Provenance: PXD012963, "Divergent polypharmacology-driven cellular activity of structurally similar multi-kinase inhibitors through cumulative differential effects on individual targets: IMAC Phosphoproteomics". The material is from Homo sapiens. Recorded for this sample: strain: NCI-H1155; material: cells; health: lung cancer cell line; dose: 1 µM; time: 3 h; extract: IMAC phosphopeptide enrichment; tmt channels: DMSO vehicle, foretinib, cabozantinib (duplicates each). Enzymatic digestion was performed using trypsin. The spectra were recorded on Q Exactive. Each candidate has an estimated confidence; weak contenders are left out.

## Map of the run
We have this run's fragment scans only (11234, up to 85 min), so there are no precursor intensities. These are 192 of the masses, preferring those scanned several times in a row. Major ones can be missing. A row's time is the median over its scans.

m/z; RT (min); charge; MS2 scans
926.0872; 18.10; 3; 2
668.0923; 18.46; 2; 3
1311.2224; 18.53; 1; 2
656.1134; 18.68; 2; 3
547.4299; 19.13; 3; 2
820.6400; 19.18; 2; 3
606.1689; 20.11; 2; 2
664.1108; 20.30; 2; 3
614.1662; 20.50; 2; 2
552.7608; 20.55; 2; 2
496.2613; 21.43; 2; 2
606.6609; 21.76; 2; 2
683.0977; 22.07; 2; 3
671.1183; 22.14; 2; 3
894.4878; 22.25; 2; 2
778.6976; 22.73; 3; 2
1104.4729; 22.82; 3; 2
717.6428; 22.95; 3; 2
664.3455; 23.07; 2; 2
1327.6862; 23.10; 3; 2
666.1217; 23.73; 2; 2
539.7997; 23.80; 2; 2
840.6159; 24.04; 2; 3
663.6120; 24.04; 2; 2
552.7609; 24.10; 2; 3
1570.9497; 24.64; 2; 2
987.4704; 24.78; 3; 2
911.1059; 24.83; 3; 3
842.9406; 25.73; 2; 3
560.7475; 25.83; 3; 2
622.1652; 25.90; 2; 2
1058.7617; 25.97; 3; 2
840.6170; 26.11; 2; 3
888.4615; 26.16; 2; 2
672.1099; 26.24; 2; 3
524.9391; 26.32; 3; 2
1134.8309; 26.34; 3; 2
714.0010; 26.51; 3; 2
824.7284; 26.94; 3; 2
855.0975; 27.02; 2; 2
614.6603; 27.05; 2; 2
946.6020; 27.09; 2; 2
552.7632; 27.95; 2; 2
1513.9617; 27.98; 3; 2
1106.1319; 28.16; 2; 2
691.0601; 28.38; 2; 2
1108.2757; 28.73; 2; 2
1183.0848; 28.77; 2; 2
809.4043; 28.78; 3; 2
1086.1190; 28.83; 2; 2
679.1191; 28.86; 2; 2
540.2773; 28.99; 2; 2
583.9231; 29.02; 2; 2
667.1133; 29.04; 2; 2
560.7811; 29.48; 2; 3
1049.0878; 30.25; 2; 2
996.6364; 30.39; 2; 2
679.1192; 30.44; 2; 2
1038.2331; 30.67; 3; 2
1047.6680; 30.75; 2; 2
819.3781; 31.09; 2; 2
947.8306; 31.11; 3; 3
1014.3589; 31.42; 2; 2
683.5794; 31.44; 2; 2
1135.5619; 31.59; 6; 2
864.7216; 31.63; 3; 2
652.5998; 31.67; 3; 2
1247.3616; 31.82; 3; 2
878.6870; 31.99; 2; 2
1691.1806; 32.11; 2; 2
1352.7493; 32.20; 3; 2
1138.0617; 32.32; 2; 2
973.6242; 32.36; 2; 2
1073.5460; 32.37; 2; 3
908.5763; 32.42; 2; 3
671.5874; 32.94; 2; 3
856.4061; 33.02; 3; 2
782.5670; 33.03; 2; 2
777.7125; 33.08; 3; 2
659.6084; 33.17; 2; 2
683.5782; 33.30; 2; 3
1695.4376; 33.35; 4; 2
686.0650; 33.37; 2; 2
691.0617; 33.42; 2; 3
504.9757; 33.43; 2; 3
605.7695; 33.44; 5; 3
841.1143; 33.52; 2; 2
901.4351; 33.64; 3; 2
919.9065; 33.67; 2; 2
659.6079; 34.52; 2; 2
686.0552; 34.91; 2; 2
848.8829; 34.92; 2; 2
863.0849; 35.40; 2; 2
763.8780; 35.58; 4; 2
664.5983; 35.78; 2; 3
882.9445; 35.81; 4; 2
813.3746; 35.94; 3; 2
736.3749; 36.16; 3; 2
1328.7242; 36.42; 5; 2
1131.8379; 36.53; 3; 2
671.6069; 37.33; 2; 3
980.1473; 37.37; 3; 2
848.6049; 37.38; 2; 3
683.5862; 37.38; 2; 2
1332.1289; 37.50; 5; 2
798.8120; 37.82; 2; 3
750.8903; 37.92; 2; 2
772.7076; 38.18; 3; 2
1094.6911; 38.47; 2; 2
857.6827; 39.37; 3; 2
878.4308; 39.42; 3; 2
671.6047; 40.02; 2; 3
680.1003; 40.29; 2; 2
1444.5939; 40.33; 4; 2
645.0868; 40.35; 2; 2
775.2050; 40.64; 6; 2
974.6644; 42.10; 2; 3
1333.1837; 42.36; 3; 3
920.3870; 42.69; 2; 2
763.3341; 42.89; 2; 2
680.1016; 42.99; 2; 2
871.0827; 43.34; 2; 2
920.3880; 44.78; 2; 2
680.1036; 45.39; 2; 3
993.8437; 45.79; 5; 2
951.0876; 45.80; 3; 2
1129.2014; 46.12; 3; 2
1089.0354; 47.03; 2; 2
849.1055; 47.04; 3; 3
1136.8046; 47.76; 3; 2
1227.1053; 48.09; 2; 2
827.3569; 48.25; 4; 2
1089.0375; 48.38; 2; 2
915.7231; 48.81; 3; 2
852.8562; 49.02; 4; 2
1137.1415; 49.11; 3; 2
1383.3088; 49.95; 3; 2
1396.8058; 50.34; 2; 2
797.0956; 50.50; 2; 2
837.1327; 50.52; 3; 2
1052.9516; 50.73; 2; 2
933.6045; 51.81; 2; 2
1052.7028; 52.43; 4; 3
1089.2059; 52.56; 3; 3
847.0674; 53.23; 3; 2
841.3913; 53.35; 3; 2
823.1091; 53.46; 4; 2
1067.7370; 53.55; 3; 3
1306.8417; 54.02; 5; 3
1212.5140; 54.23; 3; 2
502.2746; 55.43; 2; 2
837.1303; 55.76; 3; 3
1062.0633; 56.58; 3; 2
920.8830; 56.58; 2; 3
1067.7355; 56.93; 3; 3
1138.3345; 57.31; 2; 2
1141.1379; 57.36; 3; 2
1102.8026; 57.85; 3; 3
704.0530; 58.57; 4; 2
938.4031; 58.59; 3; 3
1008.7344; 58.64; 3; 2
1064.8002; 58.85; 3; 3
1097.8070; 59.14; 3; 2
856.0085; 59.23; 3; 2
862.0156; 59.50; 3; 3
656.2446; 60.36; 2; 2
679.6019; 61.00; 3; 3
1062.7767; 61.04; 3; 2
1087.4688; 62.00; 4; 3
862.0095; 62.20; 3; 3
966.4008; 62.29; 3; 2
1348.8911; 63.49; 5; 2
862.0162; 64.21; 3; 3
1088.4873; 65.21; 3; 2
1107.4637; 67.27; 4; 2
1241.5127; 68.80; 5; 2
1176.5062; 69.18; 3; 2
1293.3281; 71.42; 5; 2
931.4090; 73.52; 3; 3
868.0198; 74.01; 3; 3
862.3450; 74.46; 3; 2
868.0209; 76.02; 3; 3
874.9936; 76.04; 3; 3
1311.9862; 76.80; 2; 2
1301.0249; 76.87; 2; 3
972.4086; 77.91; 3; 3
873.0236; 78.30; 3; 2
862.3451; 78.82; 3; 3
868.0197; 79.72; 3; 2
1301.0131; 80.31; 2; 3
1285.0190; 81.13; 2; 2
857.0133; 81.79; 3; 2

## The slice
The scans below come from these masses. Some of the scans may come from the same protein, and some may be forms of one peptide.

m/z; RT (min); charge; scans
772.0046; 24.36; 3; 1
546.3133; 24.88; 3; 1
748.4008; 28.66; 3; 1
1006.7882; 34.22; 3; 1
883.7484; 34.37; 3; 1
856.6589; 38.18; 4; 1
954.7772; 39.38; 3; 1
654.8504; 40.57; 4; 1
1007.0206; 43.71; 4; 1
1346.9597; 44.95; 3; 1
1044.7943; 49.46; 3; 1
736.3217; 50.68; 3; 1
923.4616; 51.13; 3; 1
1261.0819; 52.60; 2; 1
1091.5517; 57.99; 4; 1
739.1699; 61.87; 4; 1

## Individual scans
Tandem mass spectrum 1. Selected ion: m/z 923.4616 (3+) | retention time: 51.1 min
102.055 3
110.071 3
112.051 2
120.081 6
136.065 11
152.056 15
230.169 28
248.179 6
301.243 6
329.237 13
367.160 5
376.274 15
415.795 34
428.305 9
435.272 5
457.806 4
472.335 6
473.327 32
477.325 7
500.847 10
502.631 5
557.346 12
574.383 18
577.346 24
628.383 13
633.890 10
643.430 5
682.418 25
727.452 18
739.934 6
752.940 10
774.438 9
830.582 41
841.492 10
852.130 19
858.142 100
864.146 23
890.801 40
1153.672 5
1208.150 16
Possible peptides:
1. (tmt)-VVEAVNS(ph)DS(ph)DSEFGIPK(tmt)K(tmt) 95%
Protein: DNA topoisomerase 2-beta (TOP2B, Q02880)
Interpreted peaks: y(3) (830.58); precursor-H3PO4+++ (890.80); y(3)++ (415.80); intact tag (230.17); y(8)++ (682.42); b(5) (727.45); y(6)++ (574.38); y(1) (376.27); b(4) (628.38); b(1) (329.24); b(3) (557.35); y(5)++ (500.85); b(6) (841.49); b(2) (428.31); y(10)-H3PO4++ (774.44); a(1) (301.24); y(9)++ (739.93); F immonium (120.08); y(4)++ (472.34); E immonium (102.06)

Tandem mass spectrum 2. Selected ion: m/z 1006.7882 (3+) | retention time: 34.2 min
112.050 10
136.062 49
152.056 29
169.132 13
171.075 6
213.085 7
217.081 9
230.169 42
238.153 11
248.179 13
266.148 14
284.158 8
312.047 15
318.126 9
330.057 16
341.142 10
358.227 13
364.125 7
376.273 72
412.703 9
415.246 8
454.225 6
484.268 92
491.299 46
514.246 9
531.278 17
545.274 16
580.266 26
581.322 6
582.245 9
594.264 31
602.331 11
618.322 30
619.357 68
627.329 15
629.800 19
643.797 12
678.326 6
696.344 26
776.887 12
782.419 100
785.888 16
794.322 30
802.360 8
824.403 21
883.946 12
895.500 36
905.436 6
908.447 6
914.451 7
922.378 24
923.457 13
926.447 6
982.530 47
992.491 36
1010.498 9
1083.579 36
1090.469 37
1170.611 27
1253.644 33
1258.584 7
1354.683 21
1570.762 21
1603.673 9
Possible peptides:
1. (tmt)-QGS(ph)PDQVS(ph)PVSEM(ox)TSTSLYQDK(tmt) 98%
Protein: Microtubule-associated protein 1B (MAP1B, P46821)
Interpreted peaks: y(4) (782.42); b(3)-H3PO4 (484.27); y(1) (376.27); y(3) (619.36); y(6) (982.53); y(2) (491.30); intact tag (230.17); b(8)-H3PO4 (1090.47); y(5) (895.50); y(7) (1083.58); y(9)-H2O (1253.64); b(5) (794.32); y(8) (1170.61); b(5)-H3PO4 (696.34); b(6) (922.38); y(12)-CH4SO (1570.76); b(6)-H3PO4 (824.40); y(9)-H2O++ (627.33); internal PVS-H2O (266.15); b(1) (358.23); y(3)-NH3 (602.33); internal PDQ (341.14); internal SE (217.08); b(3) (582.25); b(2) (415.25); internal PVS (284.16); internal VS(ph)P (364.13); internal PD (213.09); b(4)-H3PO4 (581.32)

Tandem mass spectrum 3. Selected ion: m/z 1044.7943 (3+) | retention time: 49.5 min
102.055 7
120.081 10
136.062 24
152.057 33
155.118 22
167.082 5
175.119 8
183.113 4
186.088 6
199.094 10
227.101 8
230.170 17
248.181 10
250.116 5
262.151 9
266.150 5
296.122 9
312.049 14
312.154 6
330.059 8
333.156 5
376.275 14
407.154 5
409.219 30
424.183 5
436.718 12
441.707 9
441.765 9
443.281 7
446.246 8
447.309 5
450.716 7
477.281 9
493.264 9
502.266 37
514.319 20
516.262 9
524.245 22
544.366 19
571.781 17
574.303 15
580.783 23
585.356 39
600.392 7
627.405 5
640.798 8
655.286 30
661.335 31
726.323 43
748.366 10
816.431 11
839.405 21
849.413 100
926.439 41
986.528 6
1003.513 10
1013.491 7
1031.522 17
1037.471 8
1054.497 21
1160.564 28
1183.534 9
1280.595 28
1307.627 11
Possible peptides:
1. (tmt)-SEQSSM(ox)SIEFGQES(ph)PEQSLAMDFSR 50%
2. (tmt)-SEQSSM(ox)S(ph)IEFGQESPEQSLAMDFSR 45%
Localization is not certain.
Protein: Microtubule-associated protein 1B (MAP1B, P46821)
Interpreted peaks (top candidate): y(6) (726.32); y(8) (926.44); b(4) (661.34); y(3) (409.22); y(5) (655.29); b(9)-CH4SO (1160.56); y(11) (1280.60); y(4) (524.25); y(7) (839.41); y(9) (1054.50); intact tag (230.17); b(8)-CH4SO (1031.52); b(3) (574.30); b(10)-CH4SO (1307.63); F immonium (120.08); b(5) (748.37); y(10) (1183.53); y(2) (262.15); y(9)-NH3 (1037.47); y(11)++ (640.80); y(1) (175.12); b(2) (446.25); E immonium (102.06); internal FGQ (333.16)

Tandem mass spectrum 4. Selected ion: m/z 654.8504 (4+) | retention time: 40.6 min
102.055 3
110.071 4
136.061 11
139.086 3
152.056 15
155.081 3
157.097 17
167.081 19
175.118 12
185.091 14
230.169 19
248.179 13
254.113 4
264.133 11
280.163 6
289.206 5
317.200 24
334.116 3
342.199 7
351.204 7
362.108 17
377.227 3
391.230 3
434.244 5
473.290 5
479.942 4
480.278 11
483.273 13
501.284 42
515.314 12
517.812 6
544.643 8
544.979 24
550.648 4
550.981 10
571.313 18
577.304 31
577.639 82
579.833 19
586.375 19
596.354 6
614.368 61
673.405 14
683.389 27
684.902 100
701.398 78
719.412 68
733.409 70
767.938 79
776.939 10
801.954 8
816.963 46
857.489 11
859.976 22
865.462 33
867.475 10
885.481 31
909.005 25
Possible peptides:
1. (tmt)-SPSLSPSPPS(ph)PLEK(tmt)TPLGER at M+2 98%
Protein: Microtubule-associated protein 1B (MAP1B, P46821)
Interpreted peaks: y(10)++ (684.90); y(13)+++ M+1 (577.64); y(12)-H3PO4++ (767.94); b(5) (701.40); y(11)-H3PO4++ (719.41); b(4) (614.37); b(3) (501.28); y(13)+++ (577.30); b(7) (885.48); b(5)-H2O (683.39); b(1) (317.20); y(14)-H3PO4++ (859.98); a(4) (586.38); intact tag (230.17); internal PS-H2O (167.08); y(8)++ (579.83); y(5) (571.31); internal PPS(ph) (362.11); internal PS-CO (157.10); internal PS (185.09); a(5) (673.41); b(3)-H2O (483.27); y(7)++ (515.31); y(1) (175.12); a(7) (857.49); b(7)-H2O (867.48); b(4)-H2O (596.35); a(3) (473.29); a(1) (289.21); E immonium (102.06)

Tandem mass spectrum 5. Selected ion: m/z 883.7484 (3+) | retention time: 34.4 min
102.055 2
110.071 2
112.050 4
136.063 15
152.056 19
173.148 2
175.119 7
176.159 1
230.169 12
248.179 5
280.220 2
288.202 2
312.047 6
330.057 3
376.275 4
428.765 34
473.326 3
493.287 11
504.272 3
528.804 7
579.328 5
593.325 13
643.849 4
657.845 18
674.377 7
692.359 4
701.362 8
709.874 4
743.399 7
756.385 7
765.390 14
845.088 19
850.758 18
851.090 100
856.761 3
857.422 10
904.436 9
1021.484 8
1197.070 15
Possible peptides:
1. (tmt)-K(tmt)GPDEAEESQYDS(ph)GIESLR at M+1 95%
Protein: NF-kappa-B inhibitor epsilon (NFKBIE, O00221)
Interpreted peaks: precursor-H3PO4+++ M+1 (851.09); b(4)++ (428.77); precursor-H3PO4+++ (850.76); b(8)++ (657.85); b(10)++ (765.39); b(7)++ (593.33); intact tag (230.17); b(5)++ (493.29); b(12)++ (904.44); y(9)-H3PO4 (1021.48); b(9)++ (701.36); y(6) (674.38); y(7)-H3PO4 (743.40); y(1) (175.12); b(6)++ (528.80); b(10)-H2O++ (756.39); b(9)-H2O++ (692.36); y(4) (504.27); E immonium (102.06); y(2) (288.20)

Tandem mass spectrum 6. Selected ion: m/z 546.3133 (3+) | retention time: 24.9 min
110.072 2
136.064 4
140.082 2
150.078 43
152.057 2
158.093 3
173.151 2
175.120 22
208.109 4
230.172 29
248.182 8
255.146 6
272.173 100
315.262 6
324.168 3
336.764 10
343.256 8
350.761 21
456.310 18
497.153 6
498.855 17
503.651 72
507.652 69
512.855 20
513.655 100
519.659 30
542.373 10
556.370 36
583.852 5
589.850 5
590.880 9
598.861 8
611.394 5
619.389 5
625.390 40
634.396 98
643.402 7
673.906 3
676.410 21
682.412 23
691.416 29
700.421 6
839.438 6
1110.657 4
Possible peptides:
1. (tmt)-IK(tmt)PNLSSS(ph)PR 80%
2. (tmt)-IK(tmt)PNLSS(ph)SPR 10%
Localization is not certain.
Protein: Isoform 3 of Ligand-dependent corepressor (LCOR, Q96JN0-3)
Interpreted peaks (top candidate): y(2) (272.17); precursor-H3PO4+++ (513.66); b(8)-H3PO4++ (634.40); b(6)++ (556.37); intact tag (230.17); y(1) (175.12); b(2)++ (350.76); b(5)++ (512.86); b(4)++ (456.31); b(7)-H2O++ (590.88); b(1) (343.26); y(2)-NH3 (255.15); y(8)-H3PO4 (839.44); a(1) (315.26); y(1)-NH3 (158.09)

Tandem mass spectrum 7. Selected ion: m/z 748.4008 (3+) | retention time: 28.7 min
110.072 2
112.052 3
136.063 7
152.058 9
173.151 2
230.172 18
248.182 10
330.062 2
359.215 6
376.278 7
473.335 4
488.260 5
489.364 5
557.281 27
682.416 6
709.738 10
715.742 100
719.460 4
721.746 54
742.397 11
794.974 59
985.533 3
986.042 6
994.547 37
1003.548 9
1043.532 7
Possible peptides:
1. (tmt)-EES(ph)PQSK(tmt)AETELK(tmt) 99%
Protein: Protein 4.1 (EPB41, P11171)
Interpreted peaks: precursor-H3PO4+++ (715.74); y(10)++ (794.97); b(3)-H3PO4 (557.28); intact tag (230.17); precursor-H2O+++ (742.40); y(1) (376.28); y(8)++ (682.42); b(1) (359.22); y(2) (489.36); b(2) (488.26); y(4) (719.46)

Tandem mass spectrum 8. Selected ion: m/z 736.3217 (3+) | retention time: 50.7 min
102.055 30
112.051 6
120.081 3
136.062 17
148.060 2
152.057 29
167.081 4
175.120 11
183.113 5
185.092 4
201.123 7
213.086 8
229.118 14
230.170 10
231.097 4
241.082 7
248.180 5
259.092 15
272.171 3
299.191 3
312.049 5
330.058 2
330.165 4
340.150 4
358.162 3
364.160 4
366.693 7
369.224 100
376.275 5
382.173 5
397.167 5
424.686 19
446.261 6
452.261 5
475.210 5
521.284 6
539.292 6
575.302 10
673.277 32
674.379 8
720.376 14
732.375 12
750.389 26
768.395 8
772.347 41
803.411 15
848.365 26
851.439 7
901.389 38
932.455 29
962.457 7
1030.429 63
Possible peptides:
1. (tmt)-S(ph)FEVEEVETPNST(ph)PPR 95%
Protein: Septin-9 (SEPTIN9, Q9UHD8)
Interpreted peaks: y(3) (369.22); b(6) (1030.43); b(4) (772.35); b(5) (901.39); b(3) (673.28); E immonium (102.06); b(6)-H3PO4 (932.46); y(7) (848.37); y(7)-H3PO4 (750.39); y(7)++ (424.69); b(5)-H3PO4 (803.41); internal EE (259.09); internal EV (229.12); y(1) (175.12); intact tag (230.17); b(3)-H3PO4 (575.30); internal ET-H2O (213.09); internal EE-H2O (241.08); y(8)-H3PO4 (851.44); internal EV-CO (201.12); b(2)-H3PO4 (446.26); y(5)-H3PO4 (539.29); y(4)-H3PO4 (452.26); b(1) (397.17); y(8)++ (475.21); internal EVE-H2O (340.15); internal VET (330.17); internal ET (231.10); internal EVE (358.16); y(2) (272.17); F immonium (120.08)

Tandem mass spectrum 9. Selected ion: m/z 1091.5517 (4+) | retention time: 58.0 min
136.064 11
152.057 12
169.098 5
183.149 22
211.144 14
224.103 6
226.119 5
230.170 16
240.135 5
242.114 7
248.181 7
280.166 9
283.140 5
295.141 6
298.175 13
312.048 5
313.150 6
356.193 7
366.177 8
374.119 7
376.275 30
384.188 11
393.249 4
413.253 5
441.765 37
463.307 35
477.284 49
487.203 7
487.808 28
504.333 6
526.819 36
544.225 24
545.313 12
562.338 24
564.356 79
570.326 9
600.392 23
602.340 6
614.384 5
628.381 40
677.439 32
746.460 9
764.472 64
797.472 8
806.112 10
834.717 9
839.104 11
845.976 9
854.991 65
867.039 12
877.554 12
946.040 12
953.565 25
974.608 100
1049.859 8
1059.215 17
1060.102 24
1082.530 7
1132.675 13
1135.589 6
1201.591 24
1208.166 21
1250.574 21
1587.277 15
Possible peptides:
1. (tmt)-SREPQAK(tmt)PQLDLS(ph)IDSLDLS(ph)C(cam)EEGTPLSITSK(tmt) at M+1 50%
2. (tmt)-SREPQAK(tmt)PQLDLS(ph)IDS(ph)LDLSC(cam)EEGTPLSITSK(tmt) at M+1 40%
Localization is not certain.
Protein: Nuclear mitotic apparatus protein 1 (NUMA1, Q14980)
Interpreted peaks (top candidate): y(7) (974.61); y(3) (564.36); b(11)++ (854.99); y(5) (764.47); b(7)++ (628.38); y(2) (463.31); y(4) (677.44); y(1) (376.28); y(7)++ (487.81); b(15)-H3PO4++ (1060.10); internal PL-CO (183.15); intact tag (230.17); internal PL (211.14); y(9) (1132.68); internal PLS (298.18); b(13)-H3PO4++ (946.04); y(6) (877.55); y(5)-H2O (746.46); b(11)+++ (570.33); internal PLS-H2O (280.17); b(10)++ (797.47); b(3) (602.34); internal PQ (226.12)

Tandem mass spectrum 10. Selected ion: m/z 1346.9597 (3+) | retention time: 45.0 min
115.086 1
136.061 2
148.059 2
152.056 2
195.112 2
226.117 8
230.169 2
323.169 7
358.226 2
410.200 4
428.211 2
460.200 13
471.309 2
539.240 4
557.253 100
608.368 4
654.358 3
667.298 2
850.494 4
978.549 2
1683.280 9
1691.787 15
Possible peptides:
1. (tmt)-QLHLEGASLELSDDDTESK(tmt)TS(ph)DVNETQPPQSE at M+1 20%
2. (tmt)-QLHLEGASLELSDDDTES(ph)K(tmt)TSDVNETQPPQSE at M+1 20%
3. (tmt)-QLHLEGASLELS(ph)DDDTESK(tmt)TSDVNETQPPQSE at M+1 20%
4. (tmt)-QLHLEGASLELS(ph)DDDTESK(tmt)TSDVN(deam)ETQPPQSE 10%
5. something unlisted 30%
Protein: Myosin-10 (MYH10, P35580), if the peptide is right
Interpreted peaks (top candidate): y(5) (557.25); y(4) (460.20); internal QP (226.12); internal QPP (323.17); b(5) (850.49); b(3) (608.37); internal PPQS (410.20); y(5)-H2O (539.24); b(10)++ (654.36); b(2) (471.31); b(7) (978.55); intact tag (230.17); b(1) (358.23); y(6)-H2O (667.30); y(1) (148.06); internal PP (195.11)

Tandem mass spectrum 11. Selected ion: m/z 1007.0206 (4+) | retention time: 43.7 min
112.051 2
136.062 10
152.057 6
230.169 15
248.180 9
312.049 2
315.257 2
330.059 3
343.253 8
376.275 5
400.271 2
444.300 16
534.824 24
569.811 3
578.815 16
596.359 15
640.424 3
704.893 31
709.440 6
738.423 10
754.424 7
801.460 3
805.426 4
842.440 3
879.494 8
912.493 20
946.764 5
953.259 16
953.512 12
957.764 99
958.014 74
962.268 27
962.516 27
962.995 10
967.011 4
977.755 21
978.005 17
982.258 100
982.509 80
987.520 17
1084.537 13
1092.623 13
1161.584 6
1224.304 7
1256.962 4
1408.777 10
Possible peptides:
1. (tmt)-LTPVS(ph)LSNS(ph)PIK(tmt)GADC(cam)QEVPQDK(tmt)DGYK(tmt) at M+2 70%
2. (tmt)-LTPVS(ph)LS(ph)NSPIK(tmt)GADC(cam)QEVPQDK(tmt)DGYK(tmt) at M+2 15%
3. (tmt)-LTPVSLS(ph)NS(ph)PIK(tmt)GADC(cam)QEVPQDK(tmt)DGYK(tmt) at M+2 15%
Localization is not certain.
Protein: Transcriptional regulator ATRX (ATRX, P46100)
Interpreted peaks (top candidate): y(8)++ (704.89); y(5)++ (534.82); y(18)+++ (912.49); b(2) (444.30); intact tag (230.17); y(3) (596.36); y(15)++ (1084.54); y(8) (1408.78); y(12)++ (963.00); b(1) (343.25); b(12)-H3PO4++ (879.49); y(9)++ (754.42); b(5)-H3PO4 (709.44); y(1) (376.28); y(16)+++ (842.44); b(4) (640.42); a(1) (315.26)

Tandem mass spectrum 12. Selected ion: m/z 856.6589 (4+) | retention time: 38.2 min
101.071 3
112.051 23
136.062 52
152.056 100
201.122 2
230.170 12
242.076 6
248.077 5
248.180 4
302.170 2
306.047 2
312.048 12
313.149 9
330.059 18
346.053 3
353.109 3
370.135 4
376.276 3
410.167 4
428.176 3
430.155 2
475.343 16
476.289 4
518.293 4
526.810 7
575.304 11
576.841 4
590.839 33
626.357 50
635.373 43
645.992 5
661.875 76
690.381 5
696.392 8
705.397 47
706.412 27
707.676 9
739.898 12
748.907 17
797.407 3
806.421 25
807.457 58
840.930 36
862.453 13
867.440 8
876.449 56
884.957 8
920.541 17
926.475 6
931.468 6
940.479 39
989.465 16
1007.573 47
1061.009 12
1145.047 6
Possible peptides:
1. (tmt)-K(tmt)GGSYTQAASSDS(ph)AQGS(ph)DVSLTAC(cam)K(tmt)V at M+1 90%
Protein: HLA class I histocompatibility antigen, A alpha chain (HLA-A, P04439)
Interpreted peaks: b(9)++ (661.88); y(5) (807.46); b(14)-H3PO4++ (876.45); b(8)++ (626.36); y(7) (1007.57); b(10)++ (705.40); y(3) (635.37); b(15)-H3PO4++ (940.48); b(13)-H3PO4++ (840.93); b(7)++ (590.84); y(4) (706.41); b(12)++ (806.42); y(6) (920.54); b(11)++ (748.91); b(15)++ (989.47); y(2) (475.34); b(11)-H2O++ (739.90); intact tag (230.17); b(10)-H2O++ (696.39); b(6)++ (526.81); internal TAC(cam)K(tmt) (690.38); b(5)++ (476.29); b(6)-NH3++ (518.29); Q immonium (101.07); internal SL (201.12); internal SLT (302.17)

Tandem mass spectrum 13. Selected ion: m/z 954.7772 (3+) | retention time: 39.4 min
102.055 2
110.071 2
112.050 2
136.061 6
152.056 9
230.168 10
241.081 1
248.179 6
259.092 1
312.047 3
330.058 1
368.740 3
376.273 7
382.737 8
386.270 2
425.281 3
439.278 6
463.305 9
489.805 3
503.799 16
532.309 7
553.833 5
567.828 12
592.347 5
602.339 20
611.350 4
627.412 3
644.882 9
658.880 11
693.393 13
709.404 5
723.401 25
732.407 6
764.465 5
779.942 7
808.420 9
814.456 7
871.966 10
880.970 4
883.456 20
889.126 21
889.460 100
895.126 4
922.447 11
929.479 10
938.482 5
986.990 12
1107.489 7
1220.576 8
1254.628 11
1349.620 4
Possible peptides:
1. (tmt)-RQLHLEGAS(ph)LELS(ph)DDDTESK(tmt) at M+1 98%
Protein: Myosin-10 (MYH10, P35580)
Interpreted peaks: b(11)-H3PO4++ (723.40); b(9)-H3PO4++ (602.34); b(6)++ (503.80); y(4) (693.39); b(8)++ (567.83); b(10)-H3PO4++ (658.88); intact tag (230.17); y(2) (463.31); y(5) (808.42); b(4)++ (382.74); y(9)-H3PO4 (1220.58); b(12)-H3PO4++ (779.94); b(7)++ (532.31); y(1) (376.27); y(8)-H3PO4 (1107.49); b(5)++ (439.28); y(3) (592.35); b(4) (764.47); y(10)-H3PO4 (1349.62); b(3) (627.41); b(1) (386.27); E immonium (102.06); H immonium (110.07)

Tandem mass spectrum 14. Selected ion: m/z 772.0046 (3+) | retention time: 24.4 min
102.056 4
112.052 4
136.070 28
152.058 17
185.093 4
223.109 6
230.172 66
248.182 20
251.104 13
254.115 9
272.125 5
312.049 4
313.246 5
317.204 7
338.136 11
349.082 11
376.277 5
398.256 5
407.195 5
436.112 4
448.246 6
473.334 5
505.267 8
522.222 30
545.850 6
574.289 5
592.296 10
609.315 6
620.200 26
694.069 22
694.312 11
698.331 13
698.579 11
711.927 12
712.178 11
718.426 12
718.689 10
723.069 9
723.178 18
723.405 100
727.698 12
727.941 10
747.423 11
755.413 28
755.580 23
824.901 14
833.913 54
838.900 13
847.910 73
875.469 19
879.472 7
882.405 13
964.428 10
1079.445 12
Possible peptides:
1. (tmt)-SMGSQEDDSGNK(tmt)PSSYS(ph) 75%
2. (tmt)-SMGSQEDDSGNK(tmt)PSS(ph)YS 20%
Localization is not certain.
Protein: COP9 signalosome complex subunit 3 (COPS3, Q9UNS2)
Interpreted peaks (top candidate): b(12)++ (847.91); intact tag (230.17); y(5)-H3PO4 (522.22); y(5) (620.20); y(2)-H3PO4 (251.10); b(12)-H2O++ (838.90); y(2) (349.08); y(3)-H3PO4 (338.14); b(4) (592.30); b(7) (964.43); internal PSS-H2O (254.12); b(3) (505.27); b(1) (317.20); b(2) (448.25); internal PSS (272.13); b(4)-H2O (574.29); y(3) (436.11); E immonium (102.06)

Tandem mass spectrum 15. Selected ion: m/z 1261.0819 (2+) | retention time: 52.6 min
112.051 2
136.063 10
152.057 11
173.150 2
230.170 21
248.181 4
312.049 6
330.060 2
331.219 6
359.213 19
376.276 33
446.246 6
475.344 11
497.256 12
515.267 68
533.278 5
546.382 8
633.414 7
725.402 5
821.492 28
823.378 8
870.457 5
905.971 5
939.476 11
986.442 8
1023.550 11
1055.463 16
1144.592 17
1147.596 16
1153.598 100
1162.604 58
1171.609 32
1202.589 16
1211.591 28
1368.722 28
Possible peptides:
1. (tmt)-ESS(ph)PLYS(ph)PTFSDSTSAVK(tmt) 98%
Protein: Microtubule-associated protein 1B (MAP1B, P46821)
Interpreted peaks: y(9)-NH3 (1153.60); b(3)-H3PO4 (515.27); y(1) (376.28); y(11) (1368.72); y(6) (821.49); intact tag (230.17); b(1) (359.21); b(7)-H3PO4 (1055.46); y(2) (475.34); y(8) (1023.55); b(5) (823.38); b(6) (986.44); y(3) (546.38); y(4) (633.41); b(2) (446.25); a(1) (331.22); y(15)-H3PO4++ (905.97); b(5)-H3PO4 (725.40)

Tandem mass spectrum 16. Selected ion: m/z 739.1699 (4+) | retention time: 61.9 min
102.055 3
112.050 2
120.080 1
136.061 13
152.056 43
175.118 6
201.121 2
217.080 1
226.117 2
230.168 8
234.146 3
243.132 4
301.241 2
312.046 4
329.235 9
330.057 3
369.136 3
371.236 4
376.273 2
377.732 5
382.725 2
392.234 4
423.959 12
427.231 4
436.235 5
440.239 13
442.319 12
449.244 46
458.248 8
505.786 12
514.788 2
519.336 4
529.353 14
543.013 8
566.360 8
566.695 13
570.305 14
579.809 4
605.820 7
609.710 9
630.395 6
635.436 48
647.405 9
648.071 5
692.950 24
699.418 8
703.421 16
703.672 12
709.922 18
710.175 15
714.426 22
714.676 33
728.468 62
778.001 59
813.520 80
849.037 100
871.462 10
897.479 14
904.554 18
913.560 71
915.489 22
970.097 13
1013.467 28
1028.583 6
Possible peptides:
1. (tmt)-VLSTS(ph)TDLEAAVADALK(tmt)K(tmt)PVR at M+2 85%
2. (tmt)-VLSTST(ph)DLEAAVADALK(tmt)K(tmt)PVR at M+2 10%
Localization is not certain.
Protein: CLIP-associating protein 1 (CLASP1, Q7Z460)
Interpreted peaks (top candidate): y(12)++ (849.04); y(11)++ (813.52); y(13)++ (913.56); y(9)++ (728.47); y(10)++ (778.00); y(7)++ (635.44); b(7) (1013.47); y(8)++ (692.95); b(7)-H3PO4 (915.49); y(13)-H2O++ (904.55); b(3) (529.35); y(14)++ (970.10); y(12)+++ M+1 (566.70); b(2) (442.32); y(7)+++ (423.96); b(1) (329.24); intact tag (230.17); y(12)+++ (566.36); b(5)-H3PO4 (699.42); y(1) (175.12); b(8)-H3PO4 (1028.58); b(4) (630.40); y(3) (371.24); internal LE (243.13); E immonium (102.06); a(1) (301.24); internal LS (201.12); internal TD (217.08)

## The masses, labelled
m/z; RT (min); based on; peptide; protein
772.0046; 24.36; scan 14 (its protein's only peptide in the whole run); (tmt)-SMGSQEDDSGNK(tmt)PSSYS(ph) (site uncertain); COPS3 (rests on one peptide)
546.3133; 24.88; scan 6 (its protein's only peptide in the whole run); (tmt)-IK(tmt)PNLSSS(ph)PR (site uncertain); LCOR (rests on one peptide)
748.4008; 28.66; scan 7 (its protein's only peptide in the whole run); (tmt)-EES(ph)PQSK(tmt)AETELK(tmt); EPB41 (rests on one peptide)
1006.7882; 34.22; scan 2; (tmt)-QGS(ph)PDQVS(ph)PVSEM(ox)TSTSLYQDK(tmt); MAP1B
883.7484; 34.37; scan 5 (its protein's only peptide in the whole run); (tmt)-K(tmt)GPDEAEESQYDS(ph)GIESLR at M+1; NFKBIE (rests on one peptide)
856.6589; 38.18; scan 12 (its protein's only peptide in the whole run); (tmt)-K(tmt)GGSYTQAASSDS(ph)AQGS(ph)DVSLTAC(cam)K(tmt)V at M+1; HLA-A (rests on one peptide)
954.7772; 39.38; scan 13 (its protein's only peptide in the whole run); (tmt)-RQLHLEGAS(ph)LELS(ph)DDDTESK(tmt) at M+1; MYH10 (rests on one peptide)
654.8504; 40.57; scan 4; (tmt)-SPSLSPSPPS(ph)PLEK(tmt)TPLGER at M+2; MAP1B
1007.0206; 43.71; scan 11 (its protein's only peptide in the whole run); (tmt)-LTPVS(ph)LSNS(ph)PIK(tmt)GADC(cam)QEVPQDK(tmt)DGYK(tmt) at M+2 (site uncertain); ATRX (rests on one peptide)
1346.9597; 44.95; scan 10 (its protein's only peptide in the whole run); (tmt)-QLHLEGASLELSDDDTESK(tmt)TS(ph)DVNETQPPQSE at M+1 (only a guess); MYH10, if the peptide is right (rests on one peptide)
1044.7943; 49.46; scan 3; (tmt)-SEQSSM(ox)SIEFGQES(ph)PEQSLAMDFSR (site uncertain); MAP1B
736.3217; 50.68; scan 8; (tmt)-S(ph)FEVEEVETPNST(ph)PPR; SEPTIN9
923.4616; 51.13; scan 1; (tmt)-VVEAVNS(ph)DS(ph)DSEFGIPK(tmt)K(tmt); TOP2B
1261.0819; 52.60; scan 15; (tmt)-ESS(ph)PLYS(ph)PTFSDSTSAVK(tmt); MAP1B
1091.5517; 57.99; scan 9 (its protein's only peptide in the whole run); (tmt)-SREPQAK(tmt)PQLDLS(ph)IDSLDLS(ph)C(cam)EEGTPLSITSK(tmt) at M+1 (site uncertain); NUMA1 (rests on one peptide)
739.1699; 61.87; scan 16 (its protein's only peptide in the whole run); (tmt)-VLSTS(ph)TDLEAAVADALK(tmt)K(tmt)PVR at M+2 (site uncertain); CLASP1 (rests on one peptide)

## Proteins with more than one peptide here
- Scans 2, 3, 4 and 15: 4 peptides of Microtubule-associated protein 1B (MAP1B, P46821). These scans cover residues 1256-1275, 1436-1457, 1640-1664 and 1791-1808 of its 2468 residues.